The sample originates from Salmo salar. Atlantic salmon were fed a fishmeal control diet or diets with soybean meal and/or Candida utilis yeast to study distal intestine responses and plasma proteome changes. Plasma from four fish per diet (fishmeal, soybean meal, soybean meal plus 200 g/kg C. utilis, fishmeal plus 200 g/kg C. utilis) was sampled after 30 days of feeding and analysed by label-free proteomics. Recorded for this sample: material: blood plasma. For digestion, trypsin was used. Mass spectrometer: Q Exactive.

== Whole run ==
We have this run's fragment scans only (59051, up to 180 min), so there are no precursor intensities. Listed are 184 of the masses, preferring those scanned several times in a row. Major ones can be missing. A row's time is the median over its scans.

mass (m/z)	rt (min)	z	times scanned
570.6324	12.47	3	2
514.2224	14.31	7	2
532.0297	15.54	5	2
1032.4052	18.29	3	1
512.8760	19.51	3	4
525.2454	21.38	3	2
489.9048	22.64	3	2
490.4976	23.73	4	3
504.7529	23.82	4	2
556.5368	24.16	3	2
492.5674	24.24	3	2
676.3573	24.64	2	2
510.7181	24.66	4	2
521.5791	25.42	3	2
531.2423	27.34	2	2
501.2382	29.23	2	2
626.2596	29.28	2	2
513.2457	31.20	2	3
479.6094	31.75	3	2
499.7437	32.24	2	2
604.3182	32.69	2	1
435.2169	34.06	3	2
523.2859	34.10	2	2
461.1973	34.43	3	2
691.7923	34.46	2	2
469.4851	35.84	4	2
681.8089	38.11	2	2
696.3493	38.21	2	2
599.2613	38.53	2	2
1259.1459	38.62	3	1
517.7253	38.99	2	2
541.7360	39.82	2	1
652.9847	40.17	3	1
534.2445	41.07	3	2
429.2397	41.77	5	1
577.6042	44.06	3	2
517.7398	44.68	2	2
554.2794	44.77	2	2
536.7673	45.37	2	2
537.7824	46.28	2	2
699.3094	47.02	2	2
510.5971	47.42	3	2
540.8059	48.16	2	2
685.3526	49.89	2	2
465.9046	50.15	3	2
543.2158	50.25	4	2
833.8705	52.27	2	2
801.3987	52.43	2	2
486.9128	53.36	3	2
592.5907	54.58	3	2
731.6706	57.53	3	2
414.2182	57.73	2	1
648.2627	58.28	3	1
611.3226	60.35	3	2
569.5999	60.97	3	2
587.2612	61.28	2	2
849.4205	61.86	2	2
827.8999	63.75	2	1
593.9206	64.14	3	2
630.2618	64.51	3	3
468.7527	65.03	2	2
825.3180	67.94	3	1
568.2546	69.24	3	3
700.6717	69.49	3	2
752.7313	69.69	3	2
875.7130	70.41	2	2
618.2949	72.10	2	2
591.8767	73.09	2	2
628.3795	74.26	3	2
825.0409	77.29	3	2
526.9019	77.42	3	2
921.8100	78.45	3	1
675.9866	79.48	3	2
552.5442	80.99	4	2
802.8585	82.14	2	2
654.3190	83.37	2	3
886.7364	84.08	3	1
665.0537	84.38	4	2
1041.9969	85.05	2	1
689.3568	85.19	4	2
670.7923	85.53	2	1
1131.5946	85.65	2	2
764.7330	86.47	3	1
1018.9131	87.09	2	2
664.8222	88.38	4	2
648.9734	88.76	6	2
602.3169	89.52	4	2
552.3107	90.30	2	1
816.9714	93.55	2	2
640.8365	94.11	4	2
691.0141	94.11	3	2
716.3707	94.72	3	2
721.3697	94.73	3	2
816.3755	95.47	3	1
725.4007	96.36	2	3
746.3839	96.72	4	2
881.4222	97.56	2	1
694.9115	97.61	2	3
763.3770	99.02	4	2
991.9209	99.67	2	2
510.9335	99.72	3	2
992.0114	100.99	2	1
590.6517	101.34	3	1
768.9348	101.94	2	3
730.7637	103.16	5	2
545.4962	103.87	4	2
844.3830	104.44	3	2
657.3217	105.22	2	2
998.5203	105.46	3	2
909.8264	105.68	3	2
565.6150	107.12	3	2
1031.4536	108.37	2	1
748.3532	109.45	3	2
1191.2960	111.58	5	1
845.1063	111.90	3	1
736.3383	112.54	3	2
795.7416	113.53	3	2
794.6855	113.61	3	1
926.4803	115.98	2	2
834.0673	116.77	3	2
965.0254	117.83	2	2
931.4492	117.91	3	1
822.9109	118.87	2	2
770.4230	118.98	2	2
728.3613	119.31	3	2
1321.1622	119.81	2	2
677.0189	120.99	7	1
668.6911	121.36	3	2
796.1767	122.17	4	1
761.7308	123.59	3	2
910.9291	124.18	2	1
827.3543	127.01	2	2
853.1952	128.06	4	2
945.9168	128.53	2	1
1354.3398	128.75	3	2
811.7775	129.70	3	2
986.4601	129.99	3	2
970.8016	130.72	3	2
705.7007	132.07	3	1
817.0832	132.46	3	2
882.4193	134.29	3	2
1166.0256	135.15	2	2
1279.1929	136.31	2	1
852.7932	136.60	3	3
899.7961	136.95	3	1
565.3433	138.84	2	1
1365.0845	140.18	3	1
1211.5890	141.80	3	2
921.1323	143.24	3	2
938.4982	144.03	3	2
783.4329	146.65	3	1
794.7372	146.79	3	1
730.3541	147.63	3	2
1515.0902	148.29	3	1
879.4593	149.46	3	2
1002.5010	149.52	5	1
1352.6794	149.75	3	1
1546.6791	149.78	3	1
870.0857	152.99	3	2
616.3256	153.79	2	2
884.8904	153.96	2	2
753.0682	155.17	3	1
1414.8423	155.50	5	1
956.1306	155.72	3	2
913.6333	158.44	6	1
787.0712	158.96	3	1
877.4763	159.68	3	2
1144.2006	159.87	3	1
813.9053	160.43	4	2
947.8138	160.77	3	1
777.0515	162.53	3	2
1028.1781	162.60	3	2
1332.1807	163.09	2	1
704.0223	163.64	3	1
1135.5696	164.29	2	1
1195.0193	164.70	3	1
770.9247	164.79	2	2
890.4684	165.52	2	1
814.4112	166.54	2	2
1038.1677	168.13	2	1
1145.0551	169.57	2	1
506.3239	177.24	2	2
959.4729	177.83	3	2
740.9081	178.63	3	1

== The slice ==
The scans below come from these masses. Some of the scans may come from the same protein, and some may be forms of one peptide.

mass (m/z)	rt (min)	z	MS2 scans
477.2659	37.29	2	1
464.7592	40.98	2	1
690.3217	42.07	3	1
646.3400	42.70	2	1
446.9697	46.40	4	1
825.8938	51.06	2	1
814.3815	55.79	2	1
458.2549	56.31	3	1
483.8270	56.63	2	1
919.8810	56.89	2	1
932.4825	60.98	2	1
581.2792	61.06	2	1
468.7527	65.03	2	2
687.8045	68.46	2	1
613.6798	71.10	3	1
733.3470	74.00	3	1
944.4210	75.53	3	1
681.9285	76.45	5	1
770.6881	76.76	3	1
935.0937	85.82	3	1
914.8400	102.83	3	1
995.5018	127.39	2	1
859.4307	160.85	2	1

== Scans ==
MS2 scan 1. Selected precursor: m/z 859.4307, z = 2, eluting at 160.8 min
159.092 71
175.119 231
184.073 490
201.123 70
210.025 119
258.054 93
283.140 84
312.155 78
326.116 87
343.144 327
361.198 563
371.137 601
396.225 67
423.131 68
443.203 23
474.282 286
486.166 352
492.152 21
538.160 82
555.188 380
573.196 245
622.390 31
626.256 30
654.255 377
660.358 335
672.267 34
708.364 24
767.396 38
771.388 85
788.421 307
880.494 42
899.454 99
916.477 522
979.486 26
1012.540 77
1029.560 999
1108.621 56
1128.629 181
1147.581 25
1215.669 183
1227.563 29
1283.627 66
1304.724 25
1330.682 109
Rank 1: C(+57.02)NLDSVLQQWIWR (prob. 99%)
Protein: Uncharacterized protein LOC106587700 (LOC106587700, A0A1S3PVP1)
Interpreted peaks: 175.119 -> y1; 361.198 -> y2; 474.282 -> y3; 660.358 -> y4; 788.421 -> y5; 916.477 -> y6; 1029.560 -> y7; 1128.629 -> y8; 1215.669 -> y9; 1330.682 -> y10; 771.388 -> y5-NH3; 899.454 -> y6-NH3; 1012.540 -> y7-NH3; 258.054 -> b2-NH3; 371.137 -> b3-NH3; 486.166 -> b4-NH3; 573.196 -> b5-NH3; 672.267 -> b6-NH3; 443.203 -> internal QQW; 159.092 -> W immonium

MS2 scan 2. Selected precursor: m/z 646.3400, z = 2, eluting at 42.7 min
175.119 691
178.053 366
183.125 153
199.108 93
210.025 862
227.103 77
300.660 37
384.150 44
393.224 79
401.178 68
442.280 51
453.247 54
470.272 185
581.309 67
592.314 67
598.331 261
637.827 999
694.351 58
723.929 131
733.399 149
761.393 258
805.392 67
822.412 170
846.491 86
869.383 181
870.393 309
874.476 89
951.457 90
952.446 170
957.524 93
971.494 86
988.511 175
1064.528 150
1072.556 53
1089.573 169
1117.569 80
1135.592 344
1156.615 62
Rank 1: RAIEQYLNER (prob. 99%)
Protein: Complement component C7 (CO7, B5X0R1)
Interpreted peaks: 175.119 -> y1; 694.351 -> y5; 822.412 -> y6; 951.457 -> y7; 1064.528 -> y8; 470.272 -> b4; 598.331 -> b5; 761.393 -> b6; 874.476 -> b7; 988.511 -> b8; 1117.569 -> b9; 401.178 -> y3-NH3; 805.392 -> y6-NH3; 453.247 -> b4-NH3; 581.309 -> b5-NH3; 971.494 -> b8-NH3; 442.280 -> a4; 733.399 -> a6; 1089.573 -> a9; 637.827 -> precursor-NH3^2+

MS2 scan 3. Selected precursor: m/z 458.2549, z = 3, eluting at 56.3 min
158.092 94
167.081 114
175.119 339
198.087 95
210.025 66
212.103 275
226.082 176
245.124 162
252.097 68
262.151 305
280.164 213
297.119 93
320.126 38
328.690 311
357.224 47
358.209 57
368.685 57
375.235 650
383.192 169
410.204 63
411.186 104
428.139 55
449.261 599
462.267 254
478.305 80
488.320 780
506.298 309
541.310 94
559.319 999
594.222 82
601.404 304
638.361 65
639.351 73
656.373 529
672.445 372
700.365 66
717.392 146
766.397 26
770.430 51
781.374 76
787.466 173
Rank 1: KYTLPNPPSISR (prob. 99%)
Protein: Complement component C7 (CO7, B5X0R1)
Interpreted peaks: 175.119 -> y1; 262.151 -> y2; 375.235 -> y3; 462.267 -> y4; 559.319 -> y5; 280.164 -> y5^2+; 656.373 -> y6; 328.690 -> y6^2+; 506.298 -> b4; 717.392 -> b6; 158.092 -> y1-NH3; 245.124 -> y2-NH3; 357.224 -> y3-H2O; 358.209 -> y3-NH3; 638.361 -> y6-H2O; 639.351 -> y6-NH3; 700.365 -> b6-NH3; 478.305 -> a4; 212.103 -> internal PN

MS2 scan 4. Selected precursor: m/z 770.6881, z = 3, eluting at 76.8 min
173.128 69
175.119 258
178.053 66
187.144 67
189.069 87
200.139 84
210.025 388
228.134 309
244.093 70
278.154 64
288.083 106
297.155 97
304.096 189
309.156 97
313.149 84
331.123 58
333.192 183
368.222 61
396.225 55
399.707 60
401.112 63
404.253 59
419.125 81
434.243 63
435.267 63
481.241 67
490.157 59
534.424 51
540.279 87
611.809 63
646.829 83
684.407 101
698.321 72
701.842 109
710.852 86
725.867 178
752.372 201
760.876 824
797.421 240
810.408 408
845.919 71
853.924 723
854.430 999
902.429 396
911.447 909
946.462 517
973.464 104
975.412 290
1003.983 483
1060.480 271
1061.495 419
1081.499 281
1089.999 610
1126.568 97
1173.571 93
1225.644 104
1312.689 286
Rank 1: MGDDANSVTQTLSEC(+57.02)EAGLRR (prob. 90%)
Protein: Complement component C7 (CO7, B5X0R1)
Interpreted peaks: 175.119 -> y1; 760.876 -> y13^2+; 810.408 -> y14^2+; 853.924 -> y15^2+; 946.462 -> y17^2+; 1003.983 -> y18^2+; 1061.495 -> y19^2+; 1089.999 -> y20^2+; 189.069 -> b2; 304.096 -> b3; 419.125 -> b4; 490.157 -> b5; 973.464 -> y8-NH3; 1060.480 -> y9-NH3; 1173.571 -> y10-NH3; 701.842 -> y12-NH3^2+; 752.372 -> y13-NH3^2+; 902.429 -> y16-NH3^2+; 1081.499 -> y20-NH3^2+; 401.112 -> b4-H2O; 288.083 -> internal GDD; 854.430 -> y15^2+ isotope

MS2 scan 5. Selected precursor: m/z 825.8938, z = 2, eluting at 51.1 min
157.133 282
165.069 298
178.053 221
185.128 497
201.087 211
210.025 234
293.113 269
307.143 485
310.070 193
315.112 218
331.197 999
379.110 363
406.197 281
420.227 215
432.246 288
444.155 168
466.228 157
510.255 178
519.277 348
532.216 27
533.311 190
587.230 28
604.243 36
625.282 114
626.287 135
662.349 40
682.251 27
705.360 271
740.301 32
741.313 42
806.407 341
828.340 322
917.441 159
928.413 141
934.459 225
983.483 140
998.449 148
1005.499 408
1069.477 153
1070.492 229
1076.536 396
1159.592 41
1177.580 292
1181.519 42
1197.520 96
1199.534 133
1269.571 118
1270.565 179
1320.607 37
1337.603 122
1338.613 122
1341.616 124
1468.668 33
Rank 1: IAEC(+57.02)TAAQTWSTPSK (prob. 99%)
Protein: Complement component C7 (CO7, B5X0R1)
Interpreted peaks: 331.197 -> y3; 432.246 -> y4; 519.277 -> y5; 705.360 -> y6; 806.407 -> y7; 934.459 -> y8; 1005.499 -> y9; 1076.536 -> y10; 1177.580 -> y11; 1337.603 -> y12; 185.128 -> b2; 1320.607 -> b12; 917.441 -> y8-NH3; 1159.592 -> y11-H2O; 928.413 -> b9-H2O; 157.133 -> a2; 201.087 -> internal AE; 1338.613 -> y12 isotope

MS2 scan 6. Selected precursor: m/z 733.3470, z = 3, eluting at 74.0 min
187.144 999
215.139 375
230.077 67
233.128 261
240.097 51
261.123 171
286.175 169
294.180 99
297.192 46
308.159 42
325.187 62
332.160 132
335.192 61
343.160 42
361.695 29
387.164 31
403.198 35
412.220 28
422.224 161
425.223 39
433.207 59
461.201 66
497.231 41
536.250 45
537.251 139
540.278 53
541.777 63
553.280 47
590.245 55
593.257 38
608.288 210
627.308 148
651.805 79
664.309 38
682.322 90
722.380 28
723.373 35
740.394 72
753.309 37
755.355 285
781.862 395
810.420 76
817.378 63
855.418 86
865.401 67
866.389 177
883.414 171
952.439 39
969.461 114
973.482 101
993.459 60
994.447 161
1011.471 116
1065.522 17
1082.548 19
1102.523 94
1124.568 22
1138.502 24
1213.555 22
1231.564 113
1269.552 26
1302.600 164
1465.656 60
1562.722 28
Rank 1: unassigned

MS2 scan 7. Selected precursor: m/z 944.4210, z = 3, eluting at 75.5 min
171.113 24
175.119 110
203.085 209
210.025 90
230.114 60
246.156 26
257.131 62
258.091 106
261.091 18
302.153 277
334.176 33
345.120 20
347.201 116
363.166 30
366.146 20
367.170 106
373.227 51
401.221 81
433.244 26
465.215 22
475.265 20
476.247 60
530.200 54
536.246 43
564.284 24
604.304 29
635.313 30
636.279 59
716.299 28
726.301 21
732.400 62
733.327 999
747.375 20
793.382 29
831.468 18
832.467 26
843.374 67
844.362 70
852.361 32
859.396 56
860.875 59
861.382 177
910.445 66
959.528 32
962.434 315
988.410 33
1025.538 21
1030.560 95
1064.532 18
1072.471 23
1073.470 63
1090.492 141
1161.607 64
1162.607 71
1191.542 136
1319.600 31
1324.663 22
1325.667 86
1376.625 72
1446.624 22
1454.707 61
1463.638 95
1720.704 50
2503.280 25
Rank 1: AMVVYAQFGGSPC(+57.02)SGGATQTQPC(+57.02)ETAR (prob. 99%)
Protein: Complement component C7 (CO7, B5X0R1)
Interpreted peaks: 175.119 -> y1; 246.156 -> y2; 347.201 -> y3; 476.247 -> y4; 636.279 -> y5; 733.327 -> y6; 367.170 -> y6^2+; 861.382 -> y7; 962.434 -> y8; 1090.492 -> y9; 1191.542 -> y10; 1319.600 -> y12; 1376.625 -> y13; 1463.638 -> y14; 860.875 -> y16^2+; 203.085 -> b2; 302.153 -> b3; 401.221 -> b4; 564.284 -> b5; 635.313 -> b6; 910.445 -> b8; 230.114 -> y4-NH3^2+; 716.299 -> y6-NH3; 843.374 -> y7-H2O; 844.362 -> y7-NH3; 1072.471 -> y9-H2O; 1073.470 -> y9-NH3; 1446.624 -> y14-NH3; 852.361 -> y16-NH3^2+; 373.227 -> a4; 258.091 -> internal PC(+57.02); 334.176 -> internal VYA; 345.120 -> internal SPC(+57.02); 363.166 -> internal YAQ; 433.244 -> internal VVYA; 530.200 -> internal PC(+57.02)SGGA
Apparently also in the isolation window: VAMMEYMAQVKETAQR, charge 2, m/z 943.45; its peaks: 171.113 -> b2; 475.265 -> y4; 604.304 -> y5; 732.400 -> y6; 831.468 -> y7; 959.528 -> y8; 1030.560 -> y9; 1161.607 -> y10; 1324.663 -> y11

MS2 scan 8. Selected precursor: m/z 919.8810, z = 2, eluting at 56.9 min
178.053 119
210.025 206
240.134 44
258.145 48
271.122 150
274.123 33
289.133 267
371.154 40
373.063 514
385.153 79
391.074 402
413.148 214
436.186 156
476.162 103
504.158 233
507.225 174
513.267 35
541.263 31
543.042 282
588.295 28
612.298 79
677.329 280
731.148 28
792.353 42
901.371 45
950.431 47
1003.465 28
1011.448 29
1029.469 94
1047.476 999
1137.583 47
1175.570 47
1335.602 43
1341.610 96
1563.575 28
Rank 1: C(+39.99)SC(+57.02)IC(+57.02)KPGTDGLAC(+57.02)EK (prob. 75%) or other (prob. 25%)
Protein: Complement component C7 (CO7, B5X0R1), if the peptide is right
Interpreted peaks: 436.186 -> y3; 507.225 -> y4; 677.329 -> y6; 792.353 -> y7; 950.431 -> y9; 1047.476 -> y10; 1175.570 -> y11; 588.295 -> y11^2+; 1335.602 -> y12; 391.074 -> b3; 504.158 -> b4; 258.145 -> y2-H2O; 1029.469 -> y10-H2O; 373.063 -> b3-H2O; 476.162 -> a4; 274.123 -> internal C(+57.02)I; 289.133 -> internal C(+57.02)K; 371.154 -> internal PGTD; 541.263 -> internal PGTDGL

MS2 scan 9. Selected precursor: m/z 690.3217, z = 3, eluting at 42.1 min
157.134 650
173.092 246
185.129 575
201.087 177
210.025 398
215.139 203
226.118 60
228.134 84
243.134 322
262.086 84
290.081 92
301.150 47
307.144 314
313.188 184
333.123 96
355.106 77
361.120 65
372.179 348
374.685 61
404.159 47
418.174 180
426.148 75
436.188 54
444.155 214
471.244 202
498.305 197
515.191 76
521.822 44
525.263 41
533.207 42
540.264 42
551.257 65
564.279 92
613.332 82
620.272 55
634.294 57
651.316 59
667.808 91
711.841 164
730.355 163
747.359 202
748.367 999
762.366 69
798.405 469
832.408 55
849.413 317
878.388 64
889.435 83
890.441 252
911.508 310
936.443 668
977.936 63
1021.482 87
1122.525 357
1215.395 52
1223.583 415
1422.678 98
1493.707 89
Rank 1: IAEC(+57.02)TAAQTWSTPSKEC(+57.02)K selected as M+1 (prob. 99%)
Protein: Complement component C7 (CO7, B5X0R1)
Interpreted peaks: 307.144 -> y2; 436.188 -> y3; 564.279 -> y4; 651.316 -> y5; 748.367 -> y6; 374.685 -> y6^2+; 849.413 -> y7; 936.443 -> y8; 1122.525 -> y9; 1223.583 -> y10; 1422.678 -> y12; 711.841 -> y12^2+; 1493.707 -> y13; 747.359 -> y13^2+; 977.936 -> y17^2+; 185.129 -> b2; 418.174 -> y3-H2O; 634.294 -> y5-NH3; 730.355 -> y6-H2O; 667.808 -> y11-NH3^2+; 157.134 -> a2; 173.092 -> internal TA; 201.087 -> internal AE; 262.086 -> internal C(+57.02)T; 290.081 -> internal EC(+57.02); 301.150 -> internal AQT; 313.188 -> internal PSK; 333.123 -> internal C(+57.02)TA; 361.120 -> internal AEC(+57.02); 404.159 -> internal C(+57.02)TAA

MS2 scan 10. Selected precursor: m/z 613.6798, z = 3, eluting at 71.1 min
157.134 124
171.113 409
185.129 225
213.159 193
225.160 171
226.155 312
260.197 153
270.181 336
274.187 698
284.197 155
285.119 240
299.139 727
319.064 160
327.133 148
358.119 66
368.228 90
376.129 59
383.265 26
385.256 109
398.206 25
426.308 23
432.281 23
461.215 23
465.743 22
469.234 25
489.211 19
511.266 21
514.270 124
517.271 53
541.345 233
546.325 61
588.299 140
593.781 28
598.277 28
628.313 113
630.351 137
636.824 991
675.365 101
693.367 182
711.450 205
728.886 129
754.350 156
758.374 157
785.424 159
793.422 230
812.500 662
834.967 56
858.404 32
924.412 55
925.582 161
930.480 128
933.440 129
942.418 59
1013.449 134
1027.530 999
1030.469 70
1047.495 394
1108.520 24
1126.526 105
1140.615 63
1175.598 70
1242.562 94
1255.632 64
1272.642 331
Rank 1: GLVLALPKNEEENTALK (prob. 99%)
Protein: Mannose-binding protein C (MBL2, B5XEZ1)
Interpreted peaks: 260.197 -> y2; 432.281 -> y4; 546.325 -> y5; 675.365 -> y6; 1047.495 -> y9; 1175.598 -> y10; 588.299 -> y10^2+; 1272.642 -> y11; 636.824 -> y11^2+; 693.367 -> y12^2+; 728.886 -> y13^2+; 785.424 -> y14^2+; 834.967 -> y15^2+; 171.113 -> b2; 270.181 -> b3; 383.265 -> b4; 1030.469 -> y9-NH3; 628.313 -> y11-NH3^2+; 284.197 -> internal VLA

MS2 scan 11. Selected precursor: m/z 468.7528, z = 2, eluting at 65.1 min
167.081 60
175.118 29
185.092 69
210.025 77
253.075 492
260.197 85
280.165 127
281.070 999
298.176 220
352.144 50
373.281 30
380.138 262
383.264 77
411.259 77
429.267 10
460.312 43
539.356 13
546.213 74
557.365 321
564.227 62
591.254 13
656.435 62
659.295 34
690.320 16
Rank 1: C(+39.99)HVPSLLK (prob. 75%) or other (prob. 25%)
Protein: Complement component C7 (CO7, B5X0R1), if the peptide is right
Interpreted peaks: 260.197 -> y2; 373.281 -> y3; 460.312 -> y4; 557.365 -> y5; 656.435 -> y6; 281.070 -> b2; 380.138 -> b3; 564.227 -> b5; 539.356 -> y5-H2O; 546.213 -> b5-H2O; 659.295 -> b6-H2O; 253.075 -> a2; 352.144 -> a3; 167.081 -> internal PS-H2O; 185.092 -> internal PS; 280.165 -> internal PSL-H2O; 298.176 -> internal PSL; 411.259 -> internal PSLL

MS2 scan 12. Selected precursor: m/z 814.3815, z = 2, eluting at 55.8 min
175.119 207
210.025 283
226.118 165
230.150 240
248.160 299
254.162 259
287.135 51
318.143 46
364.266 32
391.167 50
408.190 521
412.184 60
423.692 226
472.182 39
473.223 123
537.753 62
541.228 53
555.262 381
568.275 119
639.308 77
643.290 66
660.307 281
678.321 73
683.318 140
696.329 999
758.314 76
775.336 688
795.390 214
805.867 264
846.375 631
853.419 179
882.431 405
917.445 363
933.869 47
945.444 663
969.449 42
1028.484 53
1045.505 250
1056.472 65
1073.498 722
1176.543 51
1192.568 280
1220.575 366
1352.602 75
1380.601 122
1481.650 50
Rank 1: RPGSFDDAVQFC(+57.02)TK (prob. 99%)
Protein: Mannose-binding protein C (MBL2, B5XEZ1)
Interpreted peaks: 248.160 -> y2; 408.190 -> y3; 555.262 -> y4; 683.318 -> y5; 853.419 -> y7; 254.162 -> b2; 660.307 -> b6; 775.336 -> b7; 846.375 -> b8; 423.692 -> b8^2+; 945.444 -> b9; 473.223 -> b9^2+; 1073.498 -> b10; 1220.575 -> b11; 1380.601 -> b12; 1481.650 -> b13; 230.150 -> y2-H2O; 391.167 -> y3-NH3; 643.290 -> b6-NH3; 758.314 -> b7-NH3; 1056.472 -> b10-NH3; 917.445 -> a9; 1045.505 -> a10; 1192.568 -> a11; 1352.602 -> a12; 805.867 -> precursor-NH3^2+

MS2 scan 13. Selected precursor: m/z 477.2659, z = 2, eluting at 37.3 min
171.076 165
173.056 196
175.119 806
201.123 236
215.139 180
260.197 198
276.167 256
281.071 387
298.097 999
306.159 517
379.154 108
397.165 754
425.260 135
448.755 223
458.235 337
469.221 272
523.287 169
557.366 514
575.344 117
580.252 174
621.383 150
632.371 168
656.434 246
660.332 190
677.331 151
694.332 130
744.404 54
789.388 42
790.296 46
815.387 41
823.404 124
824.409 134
Rank 1: C(+57.02)HVPSLLK (prob. 90%)
Protein: Complement component C7 (CO7, B5X0R1)
Interpreted peaks: 260.197 -> y2; 557.366 -> y5; 656.434 -> y6; 298.097 -> b2; 397.165 -> b3; 694.332 -> b6; 379.154 -> b3-H2O

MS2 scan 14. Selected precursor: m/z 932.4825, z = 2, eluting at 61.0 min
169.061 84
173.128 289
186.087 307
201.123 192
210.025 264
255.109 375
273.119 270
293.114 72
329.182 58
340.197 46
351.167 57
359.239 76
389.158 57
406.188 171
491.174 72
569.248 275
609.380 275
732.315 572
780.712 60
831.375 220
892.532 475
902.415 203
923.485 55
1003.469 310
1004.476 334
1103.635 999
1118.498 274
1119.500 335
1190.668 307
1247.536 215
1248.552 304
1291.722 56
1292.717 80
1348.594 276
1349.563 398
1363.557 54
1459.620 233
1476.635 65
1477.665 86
Rank 1: SLEGEGTSPNPSVHLALR (prob. 90%)
Protein: Transcobalamin-2 (TCO2, C0H8M3)
Interpreted peaks: 359.239 -> y3; 609.380 -> y5; 892.532 -> y8; 1103.635 -> y10; 1190.668 -> y11; 1291.722 -> y12; 201.123 -> b2; 173.128 -> a2; 923.485 -> precursor-H2O^2+; 1292.717 -> y12 isotope

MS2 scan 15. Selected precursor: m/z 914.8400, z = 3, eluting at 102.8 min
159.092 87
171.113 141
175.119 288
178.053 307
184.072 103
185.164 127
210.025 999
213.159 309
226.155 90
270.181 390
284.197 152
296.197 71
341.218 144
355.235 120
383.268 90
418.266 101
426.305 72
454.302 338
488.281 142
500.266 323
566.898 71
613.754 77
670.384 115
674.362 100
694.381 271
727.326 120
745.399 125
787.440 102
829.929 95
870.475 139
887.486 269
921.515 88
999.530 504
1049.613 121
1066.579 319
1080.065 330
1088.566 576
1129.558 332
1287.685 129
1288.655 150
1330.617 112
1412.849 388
Rank 1: GLVLALPKNEEEN(+0.98)TALKQVFEGTLK (prob. 40%) or GLVLALPKN(+0.98)EEENTALKQVFEGTLK (prob. 40%) or GLVLALPKNEEENTALKQVFEGTLK selected as M+1 (prob. 5%)
The extra dalton could be deamidation or an isotope peak.
Protein: Mannose-binding protein C (MBL2, B5XEZ1)
Interpreted peaks (best match): 418.266 -> y4; 694.381 -> y6; 921.515 -> y8; 1049.613 -> y9; 1088.566 -> y19^2+; 171.113 -> b2; 270.181 -> b3; 383.268 -> b4; 454.302 -> b5; 1080.065 -> y19-NH3^2+; 284.197 -> internal VLA; 727.326 -> internal PKNEEE

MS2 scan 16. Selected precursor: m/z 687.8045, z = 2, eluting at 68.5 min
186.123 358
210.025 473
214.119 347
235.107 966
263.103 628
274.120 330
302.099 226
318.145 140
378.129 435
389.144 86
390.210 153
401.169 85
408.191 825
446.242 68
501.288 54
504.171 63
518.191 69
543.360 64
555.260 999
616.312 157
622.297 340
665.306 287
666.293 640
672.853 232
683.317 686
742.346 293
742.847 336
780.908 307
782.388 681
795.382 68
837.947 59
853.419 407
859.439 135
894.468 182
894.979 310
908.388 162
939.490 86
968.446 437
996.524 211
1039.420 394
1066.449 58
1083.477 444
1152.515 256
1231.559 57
Compared with scan 12, the neutral mass is about 253.15 Da lighter. The peaks in common include that scan's y3, y4, y5 and y7.
Rank 1: GSFDDAVQFC(+57.02)TK (prob. 99%)
Protein: Mannose-binding protein C (MBL2, B5XEZ1)
Interpreted peaks: 408.191 -> y3; 555.260 -> y4; 683.317 -> y5; 782.388 -> y6; 853.419 -> y7; 968.446 -> y8; 1083.477 -> y9; 665.306 -> y5-H2O; 666.293 -> y5-NH3; 1066.449 -> y9-NH3; 274.120 -> b3-H2O; 389.144 -> b4-H2O; 504.171 -> b5-H2O; 235.107 -> internal SF; 263.103 -> internal FD; 302.099 -> internal DDA; 378.129 -> internal FDD; 401.169 -> internal DDAV; 446.242 -> internal AVQF

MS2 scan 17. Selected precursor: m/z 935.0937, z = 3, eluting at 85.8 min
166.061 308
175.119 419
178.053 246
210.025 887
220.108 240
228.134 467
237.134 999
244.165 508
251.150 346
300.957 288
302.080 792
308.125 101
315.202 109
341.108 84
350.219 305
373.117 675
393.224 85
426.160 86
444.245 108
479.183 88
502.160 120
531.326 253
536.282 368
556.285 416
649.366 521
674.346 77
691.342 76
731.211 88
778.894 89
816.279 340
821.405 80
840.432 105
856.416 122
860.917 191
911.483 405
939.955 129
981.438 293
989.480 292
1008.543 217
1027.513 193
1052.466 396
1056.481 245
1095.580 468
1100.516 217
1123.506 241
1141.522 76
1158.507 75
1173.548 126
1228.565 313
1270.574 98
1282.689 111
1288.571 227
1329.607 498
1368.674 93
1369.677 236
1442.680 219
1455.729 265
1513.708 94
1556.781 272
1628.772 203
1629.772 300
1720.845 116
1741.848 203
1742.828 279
Rank 1: VQNDFSDEFYTSSWSYAKDEVKR selected as M+2 (prob. 65%) or VQN(+0.98)DFSDEFYTSSWSYAKDEVKR selected as M+1 (prob. 25%)
The extra dalton could be deamidation or an isotope peak.
Protein: Complement component C7 (CO7, B5X0R1)
Interpreted peaks (best match): 175.119 -> y1; 531.326 -> y4; 1008.543 -> y8; 1095.580 -> y9; 1368.674 -> y11; 1455.729 -> y12; 1556.781 -> y13; 778.894 -> y13^2+; 228.134 -> b2; 989.480 -> y16-H2O^2+; 1369.677 -> y11 isotope

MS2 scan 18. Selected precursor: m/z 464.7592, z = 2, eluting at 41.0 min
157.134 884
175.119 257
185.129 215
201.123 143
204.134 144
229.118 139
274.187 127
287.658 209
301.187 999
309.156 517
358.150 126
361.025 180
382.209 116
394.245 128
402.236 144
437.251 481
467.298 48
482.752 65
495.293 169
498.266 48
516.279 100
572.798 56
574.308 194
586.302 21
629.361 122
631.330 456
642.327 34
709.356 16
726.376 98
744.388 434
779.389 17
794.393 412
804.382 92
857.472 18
Rank 1: ALDLNTPGK (prob. 99%)
Protein: Complement component C7 (CO7, B5X0R1)
Interpreted peaks: 204.134 -> y2; 301.187 -> y3; 402.236 -> y4; 516.279 -> y5; 629.361 -> y6; 744.388 -> y7; 857.472 -> y8; 185.129 -> b2; 498.266 -> y5-H2O; 726.376 -> y7-H2O; 157.134 -> a2; 201.123 -> internal LD-CO; 229.118 -> internal LD

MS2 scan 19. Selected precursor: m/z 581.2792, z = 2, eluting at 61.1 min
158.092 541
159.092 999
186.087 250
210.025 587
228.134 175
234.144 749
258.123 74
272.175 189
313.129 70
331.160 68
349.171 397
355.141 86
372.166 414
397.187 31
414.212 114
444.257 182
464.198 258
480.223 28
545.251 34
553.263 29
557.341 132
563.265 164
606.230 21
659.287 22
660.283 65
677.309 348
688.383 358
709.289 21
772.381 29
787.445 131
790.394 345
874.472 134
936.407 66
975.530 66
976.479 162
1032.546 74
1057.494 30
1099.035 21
Rank 1: NAWLNVDN(+0.98)SK (prob. 99%)
Protein: Mannose-binding protein C (MBL2, B5XEZ1)
Interpreted peaks: 234.144 -> y2; 349.171 -> y3; 464.198 -> y4; 563.265 -> y5; 677.309 -> y6; 790.394 -> y7; 976.479 -> y8; 186.087 -> b2; 372.166 -> b3; 331.160 -> y3-H2O; 545.251 -> y5-H2O; 660.283 -> y6-NH3; 772.381 -> y7-H2O; 480.223 -> y8-NH3^2+; 355.141 -> b3-NH3; 158.092 -> a2; 228.134 -> internal LN; 258.123 -> internal AW; 414.212 -> internal WLN; 159.092 -> W immonium

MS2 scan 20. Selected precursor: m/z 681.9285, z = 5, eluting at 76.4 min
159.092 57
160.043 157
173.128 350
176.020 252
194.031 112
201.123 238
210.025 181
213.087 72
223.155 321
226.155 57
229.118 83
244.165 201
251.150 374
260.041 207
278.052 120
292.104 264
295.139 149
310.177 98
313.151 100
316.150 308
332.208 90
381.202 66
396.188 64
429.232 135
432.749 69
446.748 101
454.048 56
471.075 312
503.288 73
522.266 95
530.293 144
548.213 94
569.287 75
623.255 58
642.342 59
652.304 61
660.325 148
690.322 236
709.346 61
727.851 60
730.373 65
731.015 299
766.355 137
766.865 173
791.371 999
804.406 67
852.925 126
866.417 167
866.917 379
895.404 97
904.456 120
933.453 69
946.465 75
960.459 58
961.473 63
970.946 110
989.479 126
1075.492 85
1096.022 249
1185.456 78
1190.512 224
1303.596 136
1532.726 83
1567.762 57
Rank 1: HIVGDKEIIC(+57.02)DSSLHWSPDPNTITC(+57.02)SQAPK (prob. 90%)
Protein: Complement component C7 (CO7, B5X0R1)
Interpreted peaks: 244.165 -> y2; 530.293 -> y5; 690.322 -> y6; 791.371 -> y7; 396.188 -> y7^2+; 904.456 -> y8; 251.150 -> b2; 522.266 -> b5; 446.748 -> b8^2+; 503.288 -> b9^2+; 727.851 -> b13^2+; 1567.762 -> b14; 852.925 -> b15^2+; 989.479 -> b17^2+; 226.155 -> y2-H2O; 332.208 -> b3-H2O; 381.202 -> b7-H2O^2+; 223.155 -> a2; 295.139 -> internal PNT-H2O; 313.151 -> internal PNT; 159.092 -> W immonium

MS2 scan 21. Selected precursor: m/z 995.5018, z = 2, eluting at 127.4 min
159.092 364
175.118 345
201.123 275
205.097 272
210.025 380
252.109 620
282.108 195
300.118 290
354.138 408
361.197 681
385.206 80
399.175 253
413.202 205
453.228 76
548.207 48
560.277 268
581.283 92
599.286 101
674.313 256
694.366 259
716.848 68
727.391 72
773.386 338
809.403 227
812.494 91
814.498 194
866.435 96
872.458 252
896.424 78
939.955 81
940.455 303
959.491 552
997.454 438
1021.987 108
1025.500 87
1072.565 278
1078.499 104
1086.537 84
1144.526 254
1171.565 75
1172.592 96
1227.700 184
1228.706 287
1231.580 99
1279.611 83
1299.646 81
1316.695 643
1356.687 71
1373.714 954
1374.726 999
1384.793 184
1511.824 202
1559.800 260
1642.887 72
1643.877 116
Rank 1: ETSLWGPFLSVVNGEQAR (prob. 99%)
Protein: Transcobalamin-2 (TCO2, C0H8M3)
Interpreted peaks: 175.118 -> y1; 560.277 -> y5; 773.386 -> y7; 872.458 -> y8; 959.491 -> y9; 1072.565 -> y10; 1373.714 -> y13; 1559.800 -> y14; 674.313 -> b6; 1316.695 -> b12; 1356.687 -> y13-NH3; 300.118 -> b3-H2O; 413.202 -> b4-H2O; 599.286 -> b5-H2O; 159.092 -> W immonium; 1374.726 -> y13 isotope

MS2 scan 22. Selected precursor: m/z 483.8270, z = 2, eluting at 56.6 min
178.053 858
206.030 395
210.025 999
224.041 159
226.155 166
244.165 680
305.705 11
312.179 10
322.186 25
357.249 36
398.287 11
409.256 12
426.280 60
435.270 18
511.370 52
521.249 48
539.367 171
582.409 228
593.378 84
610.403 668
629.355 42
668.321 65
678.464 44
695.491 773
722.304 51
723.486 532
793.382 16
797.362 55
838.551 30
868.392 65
Rank 1: RGLVLALPK (prob. 99%)
Protein: Mannose-binding protein C (MBL2, B5XEZ1)
Interpreted peaks: 244.165 -> y2; 357.249 -> y3; 426.280 -> b4; 539.367 -> b5; 610.403 -> b6; 305.705 -> b6^2+; 723.486 -> b7; 226.155 -> y2-H2O; 409.256 -> b4-NH3; 593.378 -> b6-NH3; 398.287 -> a4; 511.370 -> a5; 582.409 -> a6; 695.491 -> a7

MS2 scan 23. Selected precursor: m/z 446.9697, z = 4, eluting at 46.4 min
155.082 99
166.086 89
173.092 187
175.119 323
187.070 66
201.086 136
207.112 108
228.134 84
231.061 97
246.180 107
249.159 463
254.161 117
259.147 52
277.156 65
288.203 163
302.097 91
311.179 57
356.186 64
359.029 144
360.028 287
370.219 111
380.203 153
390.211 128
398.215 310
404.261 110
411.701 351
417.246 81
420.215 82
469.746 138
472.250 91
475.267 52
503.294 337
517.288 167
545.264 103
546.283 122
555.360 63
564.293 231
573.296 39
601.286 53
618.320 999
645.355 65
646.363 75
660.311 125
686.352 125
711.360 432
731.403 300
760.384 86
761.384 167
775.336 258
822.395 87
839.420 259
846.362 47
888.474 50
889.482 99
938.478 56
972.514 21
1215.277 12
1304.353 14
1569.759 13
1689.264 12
Rank 1: RPGSFDDAVQFC(+57.02)TKR selected as M+1 (prob. 99%)
Protein: Mannose-binding protein C (MBL2, B5XEZ1)
Interpreted peaks: 175.119 -> y1; 404.261 -> y3; 564.293 -> y4; 711.360 -> y5; 356.186 -> y5^2+; 839.420 -> y6; 420.215 -> y6^2+; 938.478 -> y7; 469.746 -> y7^2+; 254.161 -> b2; 311.179 -> b3; 398.215 -> b4; 660.311 -> b6; 775.336 -> b7; 546.283 -> y4-H2O; 822.395 -> y6-NH3; 411.701 -> y6-NH3^2+; 380.203 -> b4-H2O; 370.219 -> a4; 302.097 -> internal DDA

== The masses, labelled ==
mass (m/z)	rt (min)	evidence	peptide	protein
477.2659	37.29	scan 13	C(+57.02)HVPSLLK	CO7
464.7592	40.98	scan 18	ALDLNTPGK	CO7
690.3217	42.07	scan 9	IAEC(+57.02)TAAQTWSTPSKEC(+57.02)K selected as M+1	CO7
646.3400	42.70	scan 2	RAIEQYLNER	CO7
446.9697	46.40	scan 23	RPGSFDDAVQFC(+57.02)TKR selected as M+1	MBL2
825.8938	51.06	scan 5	IAEC(+57.02)TAAQTWSTPSK	CO7
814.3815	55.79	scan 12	RPGSFDDAVQFC(+57.02)TK	MBL2
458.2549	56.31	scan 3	KYTLPNPPSISR	CO7
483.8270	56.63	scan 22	RGLVLALPK	MBL2
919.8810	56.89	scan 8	C(+39.99)SC(+57.02)IC(+57.02)KPGTDGLAC(+57.02)EK (uncertain)	CO7, if the peptide is right
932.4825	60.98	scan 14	SLEGEGTSPNPSVHLALR	TCO2
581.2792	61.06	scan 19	NAWLNVDN(+0.98)SK	MBL2
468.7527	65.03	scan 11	C(+39.99)HVPSLLK (uncertain)	CO7, if the peptide is right
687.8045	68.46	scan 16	GSFDDAVQFC(+57.02)TK	MBL2
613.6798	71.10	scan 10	GLVLALPKNEEENTALK	MBL2
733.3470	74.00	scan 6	unknown	-
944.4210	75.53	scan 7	AMVVYAQFGGSPC(+57.02)SGGATQTQPC(+57.02)ETAR	CO7
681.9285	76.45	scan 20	HIVGDKEIIC(+57.02)DSSLHWSPDPNTITC(+57.02)SQAPK	CO7
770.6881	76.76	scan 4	MGDDANSVTQTLSEC(+57.02)EAGLRR	CO7
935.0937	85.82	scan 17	VQNDFSDEFYTSSWSYAKDEVKR selected as M+2 (uncertain)	CO7
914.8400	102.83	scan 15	GLVLALPKNEEEN(+0.98)TALKQVFEGTLK (uncertain)	MBL2
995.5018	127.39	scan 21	ETSLWGPFLSVVNGEQAR	TCO2
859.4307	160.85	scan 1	C(+57.02)NLDSVLQQWIWR	Uncharacterized protein LOC106587700 (A0A1S3PVP1)

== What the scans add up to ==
- Scans 2, 3, 4, 5, 7, 9, 13, 17, 18 and 20: 10 peptides of Complement component C7 (CO7, B5X0R1). These scans cover residues 54-80, 195-217, 354-365, 387-395, 440-449, 608-625, 629-636, 662-691 and 809-829 of its 845 residues. Scans 8 and 11 may belong here too.
- Scans 10, 12, 15, 16, 19, 22 and 23: 7 peptides of Mannose-binding protein C (MBL2, B5XEZ1). These scans cover residues 134-183 of its 240 residues.
- Scans 14 and 21: 2 peptides of Transcobalamin-2 (TCO2, C0H8M3). These scans cover residues 40-57 and 371-388 of its 426 residues.